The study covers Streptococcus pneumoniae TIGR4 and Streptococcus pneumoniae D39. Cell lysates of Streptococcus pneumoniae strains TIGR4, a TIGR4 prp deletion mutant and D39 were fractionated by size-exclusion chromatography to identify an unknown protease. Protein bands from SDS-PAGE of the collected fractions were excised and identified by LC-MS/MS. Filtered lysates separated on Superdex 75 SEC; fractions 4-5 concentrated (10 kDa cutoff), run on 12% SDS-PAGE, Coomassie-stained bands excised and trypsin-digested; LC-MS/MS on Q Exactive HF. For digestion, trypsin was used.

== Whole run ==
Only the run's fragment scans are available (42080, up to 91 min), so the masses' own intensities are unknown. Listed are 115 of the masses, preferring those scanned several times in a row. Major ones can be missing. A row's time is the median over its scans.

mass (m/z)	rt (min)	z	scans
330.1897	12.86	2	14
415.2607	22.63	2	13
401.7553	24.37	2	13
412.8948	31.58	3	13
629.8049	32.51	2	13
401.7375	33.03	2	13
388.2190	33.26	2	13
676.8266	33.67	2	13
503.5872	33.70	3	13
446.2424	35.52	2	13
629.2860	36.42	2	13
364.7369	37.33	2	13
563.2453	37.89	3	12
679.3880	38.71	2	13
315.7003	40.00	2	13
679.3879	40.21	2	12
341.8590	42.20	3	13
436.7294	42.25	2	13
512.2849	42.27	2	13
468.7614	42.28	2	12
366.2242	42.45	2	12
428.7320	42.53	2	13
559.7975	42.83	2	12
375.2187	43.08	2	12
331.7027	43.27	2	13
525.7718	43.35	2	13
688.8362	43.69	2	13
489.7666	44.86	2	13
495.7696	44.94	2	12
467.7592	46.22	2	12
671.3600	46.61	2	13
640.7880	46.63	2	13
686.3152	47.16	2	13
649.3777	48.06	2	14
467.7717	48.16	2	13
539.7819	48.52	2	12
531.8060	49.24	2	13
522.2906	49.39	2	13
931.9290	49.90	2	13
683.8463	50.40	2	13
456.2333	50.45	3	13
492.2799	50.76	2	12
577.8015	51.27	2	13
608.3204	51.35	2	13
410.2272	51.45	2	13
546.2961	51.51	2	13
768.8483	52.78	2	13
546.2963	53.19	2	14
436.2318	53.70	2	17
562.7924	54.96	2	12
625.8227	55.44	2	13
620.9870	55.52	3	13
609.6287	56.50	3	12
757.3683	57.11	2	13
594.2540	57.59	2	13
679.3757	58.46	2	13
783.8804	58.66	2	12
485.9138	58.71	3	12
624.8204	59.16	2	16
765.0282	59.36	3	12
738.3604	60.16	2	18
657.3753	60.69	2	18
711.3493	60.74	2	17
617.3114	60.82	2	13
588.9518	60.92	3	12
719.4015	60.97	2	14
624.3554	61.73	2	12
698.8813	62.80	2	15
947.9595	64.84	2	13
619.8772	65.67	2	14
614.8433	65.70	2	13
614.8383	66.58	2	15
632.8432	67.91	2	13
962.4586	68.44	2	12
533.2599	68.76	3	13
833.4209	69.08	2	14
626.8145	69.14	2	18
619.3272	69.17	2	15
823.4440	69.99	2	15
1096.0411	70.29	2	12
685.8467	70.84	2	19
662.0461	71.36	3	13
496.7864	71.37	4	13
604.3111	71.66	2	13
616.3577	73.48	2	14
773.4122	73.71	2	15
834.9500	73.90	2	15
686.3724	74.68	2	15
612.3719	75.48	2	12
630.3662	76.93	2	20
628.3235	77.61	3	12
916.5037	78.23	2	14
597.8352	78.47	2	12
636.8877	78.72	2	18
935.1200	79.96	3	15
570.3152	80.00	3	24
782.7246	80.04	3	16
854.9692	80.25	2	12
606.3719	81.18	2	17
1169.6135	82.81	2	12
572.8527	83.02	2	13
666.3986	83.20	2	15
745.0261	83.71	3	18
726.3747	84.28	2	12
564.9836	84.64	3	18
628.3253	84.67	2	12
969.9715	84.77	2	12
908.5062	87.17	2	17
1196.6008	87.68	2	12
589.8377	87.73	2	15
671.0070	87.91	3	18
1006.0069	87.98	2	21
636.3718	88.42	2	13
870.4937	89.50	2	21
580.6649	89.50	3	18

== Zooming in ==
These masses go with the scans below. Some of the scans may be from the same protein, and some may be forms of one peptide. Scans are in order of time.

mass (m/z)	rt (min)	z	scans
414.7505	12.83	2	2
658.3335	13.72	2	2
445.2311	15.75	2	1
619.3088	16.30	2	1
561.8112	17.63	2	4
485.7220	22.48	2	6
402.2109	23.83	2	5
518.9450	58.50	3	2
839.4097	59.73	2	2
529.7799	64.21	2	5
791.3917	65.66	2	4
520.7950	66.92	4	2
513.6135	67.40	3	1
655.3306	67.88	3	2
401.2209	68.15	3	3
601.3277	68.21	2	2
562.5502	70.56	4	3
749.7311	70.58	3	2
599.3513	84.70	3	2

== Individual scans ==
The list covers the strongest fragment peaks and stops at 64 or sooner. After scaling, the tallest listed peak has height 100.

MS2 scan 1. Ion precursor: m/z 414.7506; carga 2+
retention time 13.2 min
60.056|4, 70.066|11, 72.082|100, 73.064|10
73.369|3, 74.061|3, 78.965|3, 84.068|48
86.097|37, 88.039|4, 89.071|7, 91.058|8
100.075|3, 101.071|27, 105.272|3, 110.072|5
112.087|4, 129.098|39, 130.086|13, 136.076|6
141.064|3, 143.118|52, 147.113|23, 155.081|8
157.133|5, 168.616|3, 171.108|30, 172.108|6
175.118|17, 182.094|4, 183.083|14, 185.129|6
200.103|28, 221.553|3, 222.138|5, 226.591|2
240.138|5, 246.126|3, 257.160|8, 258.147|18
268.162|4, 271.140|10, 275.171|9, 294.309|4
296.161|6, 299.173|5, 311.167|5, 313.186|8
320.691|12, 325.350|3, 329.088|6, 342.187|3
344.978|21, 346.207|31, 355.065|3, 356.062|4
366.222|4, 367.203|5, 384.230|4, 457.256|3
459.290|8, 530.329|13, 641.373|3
Peptide matches:
1. VAQAIAQK (0.99)
Protein: DNA repair protein RecN (recN, A0A0H2ZQS2)
Peak assignments: 72.082 = V immonium; 86.097 = L/I immonium; 101.071 = Q immonium; 130.086 = y1-NH3; 143.118 = a2; 147.113 = y1; 157.133 = internal AI-CO; 172.108 = internal AQ-CO; 185.129 = internal AI; 200.103 = internal AQ; 257.160 = y2-H2O; 258.147 = y2-NH3; 271.140 = internal AQA; 275.171 = y2; 299.173 = b3; 313.186 = internal QAI; 346.207 = y3; 459.290 = y4; 530.329 = y5

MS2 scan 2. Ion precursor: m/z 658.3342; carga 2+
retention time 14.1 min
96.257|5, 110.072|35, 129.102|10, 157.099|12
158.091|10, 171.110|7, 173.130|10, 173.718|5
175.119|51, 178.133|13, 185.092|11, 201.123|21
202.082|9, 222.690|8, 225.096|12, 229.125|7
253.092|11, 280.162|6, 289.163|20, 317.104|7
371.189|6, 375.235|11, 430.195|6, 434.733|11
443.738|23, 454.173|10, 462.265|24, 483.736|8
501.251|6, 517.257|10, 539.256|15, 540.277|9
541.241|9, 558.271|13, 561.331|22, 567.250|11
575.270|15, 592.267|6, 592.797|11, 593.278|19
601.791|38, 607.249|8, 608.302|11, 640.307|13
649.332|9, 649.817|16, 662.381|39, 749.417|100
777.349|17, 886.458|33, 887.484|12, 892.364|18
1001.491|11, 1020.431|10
Peptide matches:
1. ISNDHSTVSTVR (0.99)
Protein: DNA repair protein RecN (recN, A0A0H2ZQS2)
Peak assignments: 110.072 = H immonium; 158.091 = y1-NH3; 173.130 = a2; 175.119 = y1; 201.123 = b2; 202.082 = internal SN; 225.096 = internal HS; 253.092 = internal DH; 375.235 = y3; 430.195 = b4; 434.733 = y8-H2O^2; 443.738 = y8^2; 462.265 = y4; 501.251 = y9^2; 539.256 = a5; 558.271 = y10^2; 561.331 = y5; 567.250 = b5; 592.797 = y11-H2O^2; 593.278 = y11-NH3^2; 601.791 = y11^2; 649.332 = precursor-H2O^2; 649.817 = precursor-NH3^2; 662.381 = y6; 749.417 = y7; 886.458 = y8; 1001.491 = y9

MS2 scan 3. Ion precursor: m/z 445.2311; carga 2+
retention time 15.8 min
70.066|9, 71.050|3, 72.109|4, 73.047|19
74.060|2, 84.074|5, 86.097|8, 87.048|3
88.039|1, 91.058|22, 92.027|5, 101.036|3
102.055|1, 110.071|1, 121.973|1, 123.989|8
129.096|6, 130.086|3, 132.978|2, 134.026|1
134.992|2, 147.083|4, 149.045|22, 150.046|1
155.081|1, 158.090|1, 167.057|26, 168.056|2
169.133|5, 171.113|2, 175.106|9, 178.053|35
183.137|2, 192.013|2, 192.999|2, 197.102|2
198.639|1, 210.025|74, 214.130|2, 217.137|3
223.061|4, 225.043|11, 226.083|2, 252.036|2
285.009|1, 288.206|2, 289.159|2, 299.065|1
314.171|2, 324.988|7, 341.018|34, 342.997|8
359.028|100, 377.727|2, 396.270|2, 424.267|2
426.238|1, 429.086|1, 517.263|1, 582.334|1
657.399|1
Peptide matches:
1. LMQVENR (0.90)
Protein: DNA repair protein RecN (recN, A0A0H2ZQS2)
Peak assignments: 86.097 = L/I immonium; 102.055 = E immonium; 158.090 = y1-NH3; 217.137 = a2; 289.159 = y2; 517.263 = y4

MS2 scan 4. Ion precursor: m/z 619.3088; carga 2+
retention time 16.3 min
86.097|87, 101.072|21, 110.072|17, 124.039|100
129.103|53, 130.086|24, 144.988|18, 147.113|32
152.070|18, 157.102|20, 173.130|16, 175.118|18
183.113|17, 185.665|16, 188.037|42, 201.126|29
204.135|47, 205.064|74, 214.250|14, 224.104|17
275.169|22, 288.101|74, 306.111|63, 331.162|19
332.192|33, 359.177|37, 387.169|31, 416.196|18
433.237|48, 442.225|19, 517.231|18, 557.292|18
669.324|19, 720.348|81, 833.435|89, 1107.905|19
Peptide matches:
1. GM(ox)TVLTGETGAGK (0.99)
Protein: DNA repair protein RecN (recN, A0A0H2ZQS2)
Peak assignments: 86.097 = L/I immonium; 129.103 = y1-H2O; 130.086 = y1-NH3; 147.113 = y1; 204.135 = y2; 205.064 = b2; 275.169 = y3; 288.101 = b3-H2O; 306.111 = b3; 332.192 = y4; 387.169 = b4-H2O; 433.237 = y5; 720.348 = y8; 833.435 = y9

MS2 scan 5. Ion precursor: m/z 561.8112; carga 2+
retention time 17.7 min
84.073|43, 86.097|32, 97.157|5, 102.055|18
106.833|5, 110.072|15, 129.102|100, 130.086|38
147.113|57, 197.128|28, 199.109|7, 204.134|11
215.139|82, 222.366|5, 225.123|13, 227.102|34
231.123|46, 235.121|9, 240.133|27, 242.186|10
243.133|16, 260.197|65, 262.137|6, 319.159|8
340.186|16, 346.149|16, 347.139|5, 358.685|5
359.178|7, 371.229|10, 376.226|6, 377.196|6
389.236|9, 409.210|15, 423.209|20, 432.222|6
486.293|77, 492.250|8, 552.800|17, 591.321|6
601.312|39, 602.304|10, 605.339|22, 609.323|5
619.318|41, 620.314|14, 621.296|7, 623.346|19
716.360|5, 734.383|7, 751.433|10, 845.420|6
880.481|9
Peptide matches:
1. ELEKHPEIK (0.99)
Protein: Iron-compound ABC transporter, iron compound-binding protein (SPD_0915, A0A0H2ZRN8)
Peak assignments: 86.097 = L/I immonium; 102.055 = a1; 110.072 = H immonium; 129.102 = y1-H2O; 130.086 = y1-NH3; 147.113 = y1; 199.109 = internal PE-CO; 215.139 = a2; 225.123 = b2-H2O; 227.102 = internal PE; 235.121 = internal HP; 242.186 = y2-H2O; 243.133 = b2; 260.197 = y2; 340.186 = internal PEI; 358.685 = b6-H2O^2; 359.178 = b6-NH3^2; 371.229 = y3-H2O; 376.226 = y6^2; 389.236 = y3; 423.209 = b7-H2O^2; 432.222 = b7^2; 486.293 = y4; 552.800 = precursor-H2O^2; 605.339 = y5-H2O; 619.318 = b5-H2O; 620.314 = b5-NH3; 623.346 = y5; 716.360 = b6-H2O; 734.383 = b6; 751.433 = y6; 845.420 = b7-H2O; 880.481 = y7

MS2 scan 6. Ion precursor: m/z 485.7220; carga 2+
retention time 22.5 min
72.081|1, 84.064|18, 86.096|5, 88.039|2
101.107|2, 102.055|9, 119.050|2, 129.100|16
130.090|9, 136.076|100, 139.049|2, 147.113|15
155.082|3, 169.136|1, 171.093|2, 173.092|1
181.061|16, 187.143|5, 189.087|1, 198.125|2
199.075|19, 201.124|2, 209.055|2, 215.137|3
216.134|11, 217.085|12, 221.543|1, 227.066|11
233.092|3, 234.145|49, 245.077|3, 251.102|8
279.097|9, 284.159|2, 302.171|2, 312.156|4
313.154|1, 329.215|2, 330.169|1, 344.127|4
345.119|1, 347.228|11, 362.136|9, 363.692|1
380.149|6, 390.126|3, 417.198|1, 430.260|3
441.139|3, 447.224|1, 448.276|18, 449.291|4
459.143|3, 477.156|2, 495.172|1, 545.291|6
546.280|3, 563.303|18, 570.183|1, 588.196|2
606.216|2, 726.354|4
Peptide matches:
1. EDYDTLSK (0.99)
Protein: Iron-compound ABC transporter, iron compound-binding protein (SPD_0915, A0A0H2ZRN8)
Peak assignments: 86.096 = L/I immonium; 88.039 = D immonium; 101.107 = K immonium; 102.055 = a1; 136.076 = Y immonium; 147.113 = y1; 187.143 = internal TL-CO; 201.124 = internal LS; 215.137 = internal TL; 216.134 = y2-H2O; 227.066 = b2-H2O; 234.145 = y2; 245.077 = b2; 251.102 = internal DY-CO; 279.097 = internal DY; 284.159 = internal TLS-H2O; 302.171 = internal TLS; 329.215 = y3-H2O; 347.228 = y3; 380.149 = a3; 390.126 = b3-H2O; 417.198 = internal DTLS; 448.276 = y4; 495.172 = internal DYDT; 545.291 = y5-H2O; 546.280 = y5-NH3; 563.303 = y5

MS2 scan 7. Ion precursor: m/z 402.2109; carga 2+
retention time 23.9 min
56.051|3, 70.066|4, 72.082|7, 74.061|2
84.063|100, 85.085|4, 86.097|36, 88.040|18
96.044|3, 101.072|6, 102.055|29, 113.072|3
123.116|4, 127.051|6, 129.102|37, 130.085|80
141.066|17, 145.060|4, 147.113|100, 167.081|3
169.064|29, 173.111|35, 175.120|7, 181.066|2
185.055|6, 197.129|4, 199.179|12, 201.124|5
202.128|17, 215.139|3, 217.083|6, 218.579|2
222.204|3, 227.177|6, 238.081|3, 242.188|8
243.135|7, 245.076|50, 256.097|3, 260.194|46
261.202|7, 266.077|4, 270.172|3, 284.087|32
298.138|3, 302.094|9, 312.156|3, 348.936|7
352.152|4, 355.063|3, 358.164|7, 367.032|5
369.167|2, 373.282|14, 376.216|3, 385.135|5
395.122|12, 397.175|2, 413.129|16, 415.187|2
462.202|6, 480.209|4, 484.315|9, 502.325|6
Peptide matches:
1. EGDELIK (0.85)
Protein: Iron-compound ABC transporter, iron compound-binding protein (SPD_0915, A0A0H2ZRN8)
Peak assignments: 86.097 = L/I immonium; 88.040 = D immonium; 102.055 = a1; 129.102 = y1-H2O; 130.085 = y1-NH3; 147.113 = y1; 199.179 = internal LI-CO; 215.139 = internal EL-CO; 217.083 = internal DE-CO; 227.177 = internal LI; 242.188 = y2-H2O; 243.135 = internal EL; 245.076 = internal DE; 260.194 = y2; 284.087 = b3-H2O; 302.094 = b3; 373.282 = y3; 413.129 = b4-H2O; 484.315 = y4-H2O; 502.325 = y4

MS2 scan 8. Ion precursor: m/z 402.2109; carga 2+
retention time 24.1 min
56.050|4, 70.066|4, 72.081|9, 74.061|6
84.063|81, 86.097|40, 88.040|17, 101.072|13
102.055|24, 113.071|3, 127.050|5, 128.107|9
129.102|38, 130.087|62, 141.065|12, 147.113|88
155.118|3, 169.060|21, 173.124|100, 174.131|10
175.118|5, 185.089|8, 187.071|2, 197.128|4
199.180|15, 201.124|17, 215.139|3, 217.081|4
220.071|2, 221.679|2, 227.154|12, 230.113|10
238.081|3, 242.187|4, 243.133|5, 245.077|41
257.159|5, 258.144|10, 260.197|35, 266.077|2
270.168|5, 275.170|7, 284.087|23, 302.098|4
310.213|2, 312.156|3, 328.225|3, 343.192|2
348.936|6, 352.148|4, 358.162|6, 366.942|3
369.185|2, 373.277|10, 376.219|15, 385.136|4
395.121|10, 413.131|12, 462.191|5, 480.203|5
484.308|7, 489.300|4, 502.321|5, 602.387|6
The same precursor as scan 7 and at about the same time. The peaks in common include scan 7's b3, y1, y2, y3 and y4.
Peptide matches:
1. EGDELIK (0.99)
Protein: Iron-compound ABC transporter, iron compound-binding protein (SPD_0915, A0A0H2ZRN8)
Peak assignments: 86.097 = L/I immonium; 88.040 = D immonium; 102.055 = a1; 129.102 = y1-H2O; 130.087 = y1-NH3; 147.113 = y1; 169.060 = b2-H2O; 187.071 = b2; 242.187 = y2-H2O; 260.197 = y2; 284.087 = b3-H2O; 302.098 = b3; 358.162 = internal DEL; 373.277 = y3; 413.131 = b4-H2O; 484.308 = y4-H2O; 502.321 = y4

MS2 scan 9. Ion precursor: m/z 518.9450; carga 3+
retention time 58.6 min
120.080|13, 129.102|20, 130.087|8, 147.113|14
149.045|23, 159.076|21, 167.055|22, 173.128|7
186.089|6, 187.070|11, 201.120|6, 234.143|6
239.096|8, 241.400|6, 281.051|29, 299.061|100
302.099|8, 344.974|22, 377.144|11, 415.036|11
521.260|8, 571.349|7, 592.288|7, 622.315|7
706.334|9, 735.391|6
Peptide matches:
1. KVLFTM(ox)INAADTSK (0.90)
Protein: Iron-compound ABC transporter, iron compound-binding protein (SPD_0915, A0A0H2ZRN8)
Peak assignments: 120.080 = F immonium; 129.102 = y1-H2O; 130.087 = y1-NH3; 147.113 = y1; 234.143 = y2; 521.260 = y5; 592.288 = y6; 706.334 = y7

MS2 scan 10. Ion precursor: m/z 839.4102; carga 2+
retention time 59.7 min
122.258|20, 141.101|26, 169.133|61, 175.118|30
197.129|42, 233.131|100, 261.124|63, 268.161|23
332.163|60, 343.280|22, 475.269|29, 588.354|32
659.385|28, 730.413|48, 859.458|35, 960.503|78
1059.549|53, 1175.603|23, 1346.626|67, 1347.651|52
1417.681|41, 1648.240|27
Peptide matches:
1. M(ox)LAGDDVTEAALTQAR (0.99)
Protein: DNA repair protein RecN (recN, A0A0H2ZQS2)
Peak assignments: 175.118 = y1; 197.129 = b2-CH4SO; 233.131 = a2; 261.124 = b2; 332.163 = b3; 475.269 = y4; 588.354 = y5; 659.385 = y6; 730.413 = y7; 859.458 = y8; 960.503 = y9; 1417.681 = y14

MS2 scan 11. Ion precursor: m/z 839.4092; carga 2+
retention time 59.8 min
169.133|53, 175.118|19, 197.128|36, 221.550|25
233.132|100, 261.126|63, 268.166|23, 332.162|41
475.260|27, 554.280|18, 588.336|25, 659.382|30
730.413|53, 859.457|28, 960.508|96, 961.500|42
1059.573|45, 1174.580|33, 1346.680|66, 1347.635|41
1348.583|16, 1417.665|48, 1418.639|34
The same precursor as scan 10 and at about the same time. Recurring here: scan 10's b3, y1, y4, y6, y7, y8, y9 and y14.
Peptide matches:
1. M(ox)LAGDDVTEAALTQAR (0.99)
Protein: DNA repair protein RecN (recN, A0A0H2ZQS2)
Peak assignments: 175.118 = y1; 197.128 = b2-CH4SO; 233.132 = a2; 261.126 = b2; 268.166 = b3-CH4SO; 332.162 = b3; 475.260 = y4; 588.336 = y5; 659.382 = y6; 730.413 = y7; 859.457 = y8; 960.508 = y9; 1059.573 = y10; 1417.665 = y14

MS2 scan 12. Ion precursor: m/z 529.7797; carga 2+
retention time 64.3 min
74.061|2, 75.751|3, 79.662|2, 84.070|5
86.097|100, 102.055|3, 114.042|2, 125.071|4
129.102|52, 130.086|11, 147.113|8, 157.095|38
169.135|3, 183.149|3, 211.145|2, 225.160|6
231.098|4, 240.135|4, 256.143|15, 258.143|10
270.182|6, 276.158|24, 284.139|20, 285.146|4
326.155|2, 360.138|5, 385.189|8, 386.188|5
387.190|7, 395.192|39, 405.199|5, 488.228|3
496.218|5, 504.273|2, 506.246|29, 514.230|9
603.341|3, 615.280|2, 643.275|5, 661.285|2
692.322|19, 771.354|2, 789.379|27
Peptide matches:
1. GVLPWTEEK (0.99)
Protein: Iron-compound ABC transporter, iron compound-binding protein (SPD_0915, A0A0H2ZRN8)
Peak assignments: 74.061 = T immonium; 86.097 = L/I immonium; 102.055 = E immonium; 129.102 = a2; 130.086 = y1-NH3; 147.113 = y1; 157.095 = b2; 183.149 = internal LP-CO; 211.145 = internal LP; 231.098 = internal TE; 256.143 = internal PW-CO; 258.143 = y2-H2O; 270.182 = b3; 276.158 = y2; 284.139 = internal PW; 360.138 = internal TEE; 385.189 = internal PWT; 386.188 = y6-H2O^2; 387.190 = y3-H2O; 395.192 = y6^2; 405.199 = y3; 488.228 = y4-H2O; 506.246 = y4; 514.230 = internal PWTE; 643.275 = internal PWTEE; 692.322 = y5; 771.354 = y6-H2O; 789.379 = y6

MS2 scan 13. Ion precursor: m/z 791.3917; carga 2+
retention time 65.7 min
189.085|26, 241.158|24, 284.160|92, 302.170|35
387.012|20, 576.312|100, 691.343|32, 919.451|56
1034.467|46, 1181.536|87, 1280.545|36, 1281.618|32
Peptide matches:
1. TSIVFDEVDTGVSGR (0.99)
Protein: DNA repair protein RecN (recN, A0A0H2ZQS2)
Peak assignments: 189.085 = b2; 284.160 = b3-H2O; 302.170 = b3; 576.312 = y6; 691.343 = y7; 919.451 = y9; 1034.467 = y10; 1181.536 = y11

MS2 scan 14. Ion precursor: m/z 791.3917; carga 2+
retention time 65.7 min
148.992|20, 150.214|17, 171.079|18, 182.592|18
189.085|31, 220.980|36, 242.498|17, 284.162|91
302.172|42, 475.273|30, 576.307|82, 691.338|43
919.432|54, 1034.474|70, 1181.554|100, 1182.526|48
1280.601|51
Same precursor as scan 13 and at about the same time. Recurring here: that scan's b2, b3, y6, y7, y9, y10 and y11.
Peptide matches:
1. TSIVFDEVDTGVSGR (0.99)
Protein: DNA repair protein RecN (recN, A0A0H2ZQS2)
Peak assignments: 171.079 = b2-H2O; 189.085 = b2; 284.162 = b3-H2O; 302.172 = b3; 576.307 = y6; 691.338 = y7; 919.432 = y9; 1034.474 = y10; 1181.554 = y11; 1280.601 = y12

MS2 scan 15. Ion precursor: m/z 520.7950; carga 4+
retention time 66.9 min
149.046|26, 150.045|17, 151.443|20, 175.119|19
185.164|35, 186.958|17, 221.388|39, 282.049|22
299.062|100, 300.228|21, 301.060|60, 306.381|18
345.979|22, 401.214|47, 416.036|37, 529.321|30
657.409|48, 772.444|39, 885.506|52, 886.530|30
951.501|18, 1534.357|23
Peptide matches:
1. IVLDHAFGQTILDKKPER (0.90)
Protein: Iron-compound ABC transporter, iron compound-binding protein (SPD_0915, A0A0H2ZRN8)
Peak assignments: 175.119 = y1; 185.164 = a2; 401.214 = y3; 657.409 = y5; 772.444 = y6; 885.506 = y7

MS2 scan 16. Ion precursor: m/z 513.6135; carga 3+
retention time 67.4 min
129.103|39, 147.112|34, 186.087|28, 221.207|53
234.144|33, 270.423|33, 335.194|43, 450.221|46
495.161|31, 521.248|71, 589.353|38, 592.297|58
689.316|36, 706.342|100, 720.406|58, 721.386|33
Against scan 9, the neutral mass is about 15.99 Da lighter. Recurring here: scan 9's y1, y2, y5, y6 and y7.
Peptide matches:
1. KVLFTMINAADTSK (0.99)
Protein: Iron-compound ABC transporter, iron compound-binding protein (SPD_0915, A0A0H2ZRN8)
Peak assignments: 129.103 = y1-H2O; 147.112 = y1; 186.087 = internal NA; 234.144 = y2; 335.194 = y3; 450.221 = y4; 521.248 = y5; 592.297 = y6; 689.316 = y7-NH3; 706.342 = y7; 720.406 = b6

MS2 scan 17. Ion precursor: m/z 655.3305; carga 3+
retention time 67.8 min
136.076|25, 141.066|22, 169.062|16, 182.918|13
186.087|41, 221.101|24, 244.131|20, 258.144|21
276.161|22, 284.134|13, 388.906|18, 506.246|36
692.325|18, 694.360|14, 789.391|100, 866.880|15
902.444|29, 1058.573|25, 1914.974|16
Compared with scan 12, this peptide measures about 905.42 Da heavier. Recurring here: that scan's y2, y4, y5 and y6.
Peptide matches:
1. ANYGVSADKGVLPWTEEK (0.90)
Protein: Iron-compound ABC transporter, iron compound-binding protein (SPD_0915, A0A0H2ZRN8)
Peak assignments: 136.076 = Y immonium; 169.062 = b2-NH3; 186.087 = b2; 244.131 = internal DK; 258.144 = y2-H2O; 276.161 = y2; 506.246 = y4; 692.325 = y5; 789.391 = y6; 1058.573 = y9

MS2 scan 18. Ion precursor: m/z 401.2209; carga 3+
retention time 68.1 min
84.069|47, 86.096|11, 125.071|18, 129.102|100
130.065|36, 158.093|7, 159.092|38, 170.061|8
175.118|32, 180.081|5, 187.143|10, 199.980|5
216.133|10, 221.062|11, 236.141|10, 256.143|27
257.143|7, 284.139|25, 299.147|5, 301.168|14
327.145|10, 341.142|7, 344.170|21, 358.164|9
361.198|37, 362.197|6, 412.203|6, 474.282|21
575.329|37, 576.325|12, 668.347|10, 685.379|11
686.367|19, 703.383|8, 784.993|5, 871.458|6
Peptide matches:
1. SKPWQTLWR (0.99)
Protein: Iron-compound ABC transporter, iron compound-binding protein (SPD_0915, A0A0H2ZRN8)
Peak assignments: 86.096 = L/I immonium; 158.093 = y1-NH3; 159.092 = W immonium; 175.118 = y1; 216.133 = b2; 344.170 = y2-NH3; 361.198 = y2; 474.282 = y3; 575.329 = y4; 685.379 = y5-H2O; 686.367 = y5-NH3; 703.383 = y5; 871.458 = y6-H2O

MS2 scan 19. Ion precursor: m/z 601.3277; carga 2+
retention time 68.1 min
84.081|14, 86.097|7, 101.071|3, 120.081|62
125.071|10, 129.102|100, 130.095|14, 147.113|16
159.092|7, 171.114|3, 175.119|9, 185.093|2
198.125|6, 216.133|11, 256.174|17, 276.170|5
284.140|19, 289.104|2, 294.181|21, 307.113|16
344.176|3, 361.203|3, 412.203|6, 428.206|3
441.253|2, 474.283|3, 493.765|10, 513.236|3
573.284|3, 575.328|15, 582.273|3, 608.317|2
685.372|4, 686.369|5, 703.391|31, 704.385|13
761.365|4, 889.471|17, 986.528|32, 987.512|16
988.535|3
Same neutral mass as scan 18, in a different charge state and at about the same time. The peaks in common include that scan's b2, y1, y2, y3, y4 and y5.
Peptide matches:
1. SKPWQTLWR (0.99)
Protein: Iron-compound ABC transporter, iron compound-binding protein (SPD_0915, A0A0H2ZRN8)
Peak assignments: 84.081 = K-NH3 immonium; 86.097 = L/I immonium; 101.071 = Q immonium; 159.092 = W immonium; 175.119 = y1; 198.125 = b2-H2O; 216.133 = b2; 344.176 = y2-NH3; 361.203 = y2; 474.283 = y3; 493.765 = y7^2; 575.328 = y4; 686.369 = y5-NH3; 703.391 = y5; 889.471 = y6; 986.528 = y7

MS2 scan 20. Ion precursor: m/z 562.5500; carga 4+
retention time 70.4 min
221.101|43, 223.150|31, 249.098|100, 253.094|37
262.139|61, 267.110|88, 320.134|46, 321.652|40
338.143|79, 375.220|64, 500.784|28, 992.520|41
Peptide matches:
1. EHAPDKIVLDHAFGQTILDK (0.60)
Protein: Iron-compound ABC transporter, iron compound-binding protein (SPD_0915, A0A0H2ZRN8), if the peptide is right
Peak assignments: 249.098 = b2-H2O; 253.094 = internal DH; 262.139 = y2; 267.110 = b2; 320.134 = b3-H2O; 338.143 = b3; 375.220 = y3

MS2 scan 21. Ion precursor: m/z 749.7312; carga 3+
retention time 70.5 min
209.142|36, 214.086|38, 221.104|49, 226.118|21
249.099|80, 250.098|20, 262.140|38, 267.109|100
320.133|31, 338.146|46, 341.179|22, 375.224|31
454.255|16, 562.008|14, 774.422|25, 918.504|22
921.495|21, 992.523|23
Peptide matches:
1. EHAPDKIVLDHAFGQTILDK (0.90)
Protein: Iron-compound ABC transporter, iron compound-binding protein (SPD_0915, A0A0H2ZRN8)
Peak assignments: 249.099 = b2-H2O; 262.140 = y2; 267.109 = b2; 320.133 = b3-H2O; 338.146 = b3; 341.179 = internal PDK; 375.224 = y3; 921.495 = y8

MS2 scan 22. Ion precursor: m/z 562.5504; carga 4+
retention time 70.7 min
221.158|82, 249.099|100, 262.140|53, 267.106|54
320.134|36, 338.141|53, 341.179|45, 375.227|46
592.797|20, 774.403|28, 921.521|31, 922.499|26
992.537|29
The same neutral mass as scan 21, in a different charge state and at about the same time. The peaks in common include that scan's b2, b3, y2 and y3.
Peptide matches:
1. EHAPDKIVLDHAFGQTILDK (0.90)
Protein: Iron-compound ABC transporter, iron compound-binding protein (SPD_0915, A0A0H2ZRN8)
Peak assignments: 249.099 = b2-H2O; 262.140 = y2; 267.106 = b2; 320.134 = b3-H2O; 338.141 = b3; 341.179 = internal PDK; 375.227 = y3; 921.521 = y8; 992.537 = y9

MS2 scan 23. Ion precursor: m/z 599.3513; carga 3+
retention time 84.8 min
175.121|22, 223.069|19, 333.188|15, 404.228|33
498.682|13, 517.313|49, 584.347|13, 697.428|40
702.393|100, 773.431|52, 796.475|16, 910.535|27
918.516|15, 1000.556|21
Peptide matches:
1. KLEVNLVNLAGQLASAR (0.99)
Protein: DNA repair protein RecN (recN, A0A0H2ZQS2)
Peak assignments: 175.121 = y1; 333.188 = y3; 404.228 = y4; 517.313 = y5; 584.347 = b5; 697.428 = b6; 702.393 = y7; 773.431 = y8; 910.535 = b8; 1000.556 = y10

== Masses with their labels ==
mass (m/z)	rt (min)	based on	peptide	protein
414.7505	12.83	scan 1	VAQAIAQK	recN
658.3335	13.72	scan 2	ISNDHSTVSTVR	recN
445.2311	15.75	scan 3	LMQVENR	recN
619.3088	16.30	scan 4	GM(ox)TVLTGETGAGK	recN
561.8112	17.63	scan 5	ELEKHPEIK	Iron-compound ABC transporter, iron compound-binding protein (A0A0H2ZRN8)
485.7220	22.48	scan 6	EDYDTLSK	Iron-compound ABC transporter, iron compound-binding protein (A0A0H2ZRN8)
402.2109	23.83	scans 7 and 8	EGDELIK	Iron-compound ABC transporter, iron compound-binding protein (A0A0H2ZRN8)
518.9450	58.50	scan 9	KVLFTM(ox)INAADTSK	Iron-compound ABC transporter, iron compound-binding protein (A0A0H2ZRN8)
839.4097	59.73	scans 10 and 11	M(ox)LAGDDVTEAALTQAR	recN
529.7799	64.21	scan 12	GVLPWTEEK	Iron-compound ABC transporter, iron compound-binding protein (A0A0H2ZRN8)
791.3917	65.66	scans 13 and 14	TSIVFDEVDTGVSGR	recN
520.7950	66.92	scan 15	IVLDHAFGQTILDKKPER	Iron-compound ABC transporter, iron compound-binding protein (A0A0H2ZRN8)
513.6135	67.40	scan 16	KVLFTMINAADTSK	Iron-compound ABC transporter, iron compound-binding protein (A0A0H2ZRN8)
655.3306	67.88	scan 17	ANYGVSADKGVLPWTEEK	Iron-compound ABC transporter, iron compound-binding protein (A0A0H2ZRN8)
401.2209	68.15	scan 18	SKPWQTLWR	Iron-compound ABC transporter, iron compound-binding protein (A0A0H2ZRN8)
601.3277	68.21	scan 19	SKPWQTLWR	Iron-compound ABC transporter, iron compound-binding protein (A0A0H2ZRN8)
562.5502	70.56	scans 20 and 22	EHAPDKIVLDHAFGQTILDK	Iron-compound ABC transporter, iron compound-binding protein (A0A0H2ZRN8)
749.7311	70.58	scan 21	EHAPDKIVLDHAFGQTILDK	Iron-compound ABC transporter, iron compound-binding protein (A0A0H2ZRN8)
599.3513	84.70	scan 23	KLEVNLVNLAGQLASAR	recN

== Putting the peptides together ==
- Scans 1, 2, 3, 4, 10, 11, 13, 14 and 23: 7 peptides of DNA repair protein RecN (recN, A0A0H2ZQS2). These scans cover residues 23-35, 299-305, 353-369, 453-475, 507-518 and 532-547 of its 555 residues.
- Scans 5, 6, 7, 8, 9, 12, 15, 16, 17, 18, 19, 21 and 22: 9 peptides of Iron-compound ABC transporter, iron compound-binding protein (SPD_0915, A0A0H2ZRN8). These scans cover residues 34-57, 82-99, 139-146, 155-163, 178-184, 193-201 and 208-221 of its 341 residues. Scan 20 may belong here too.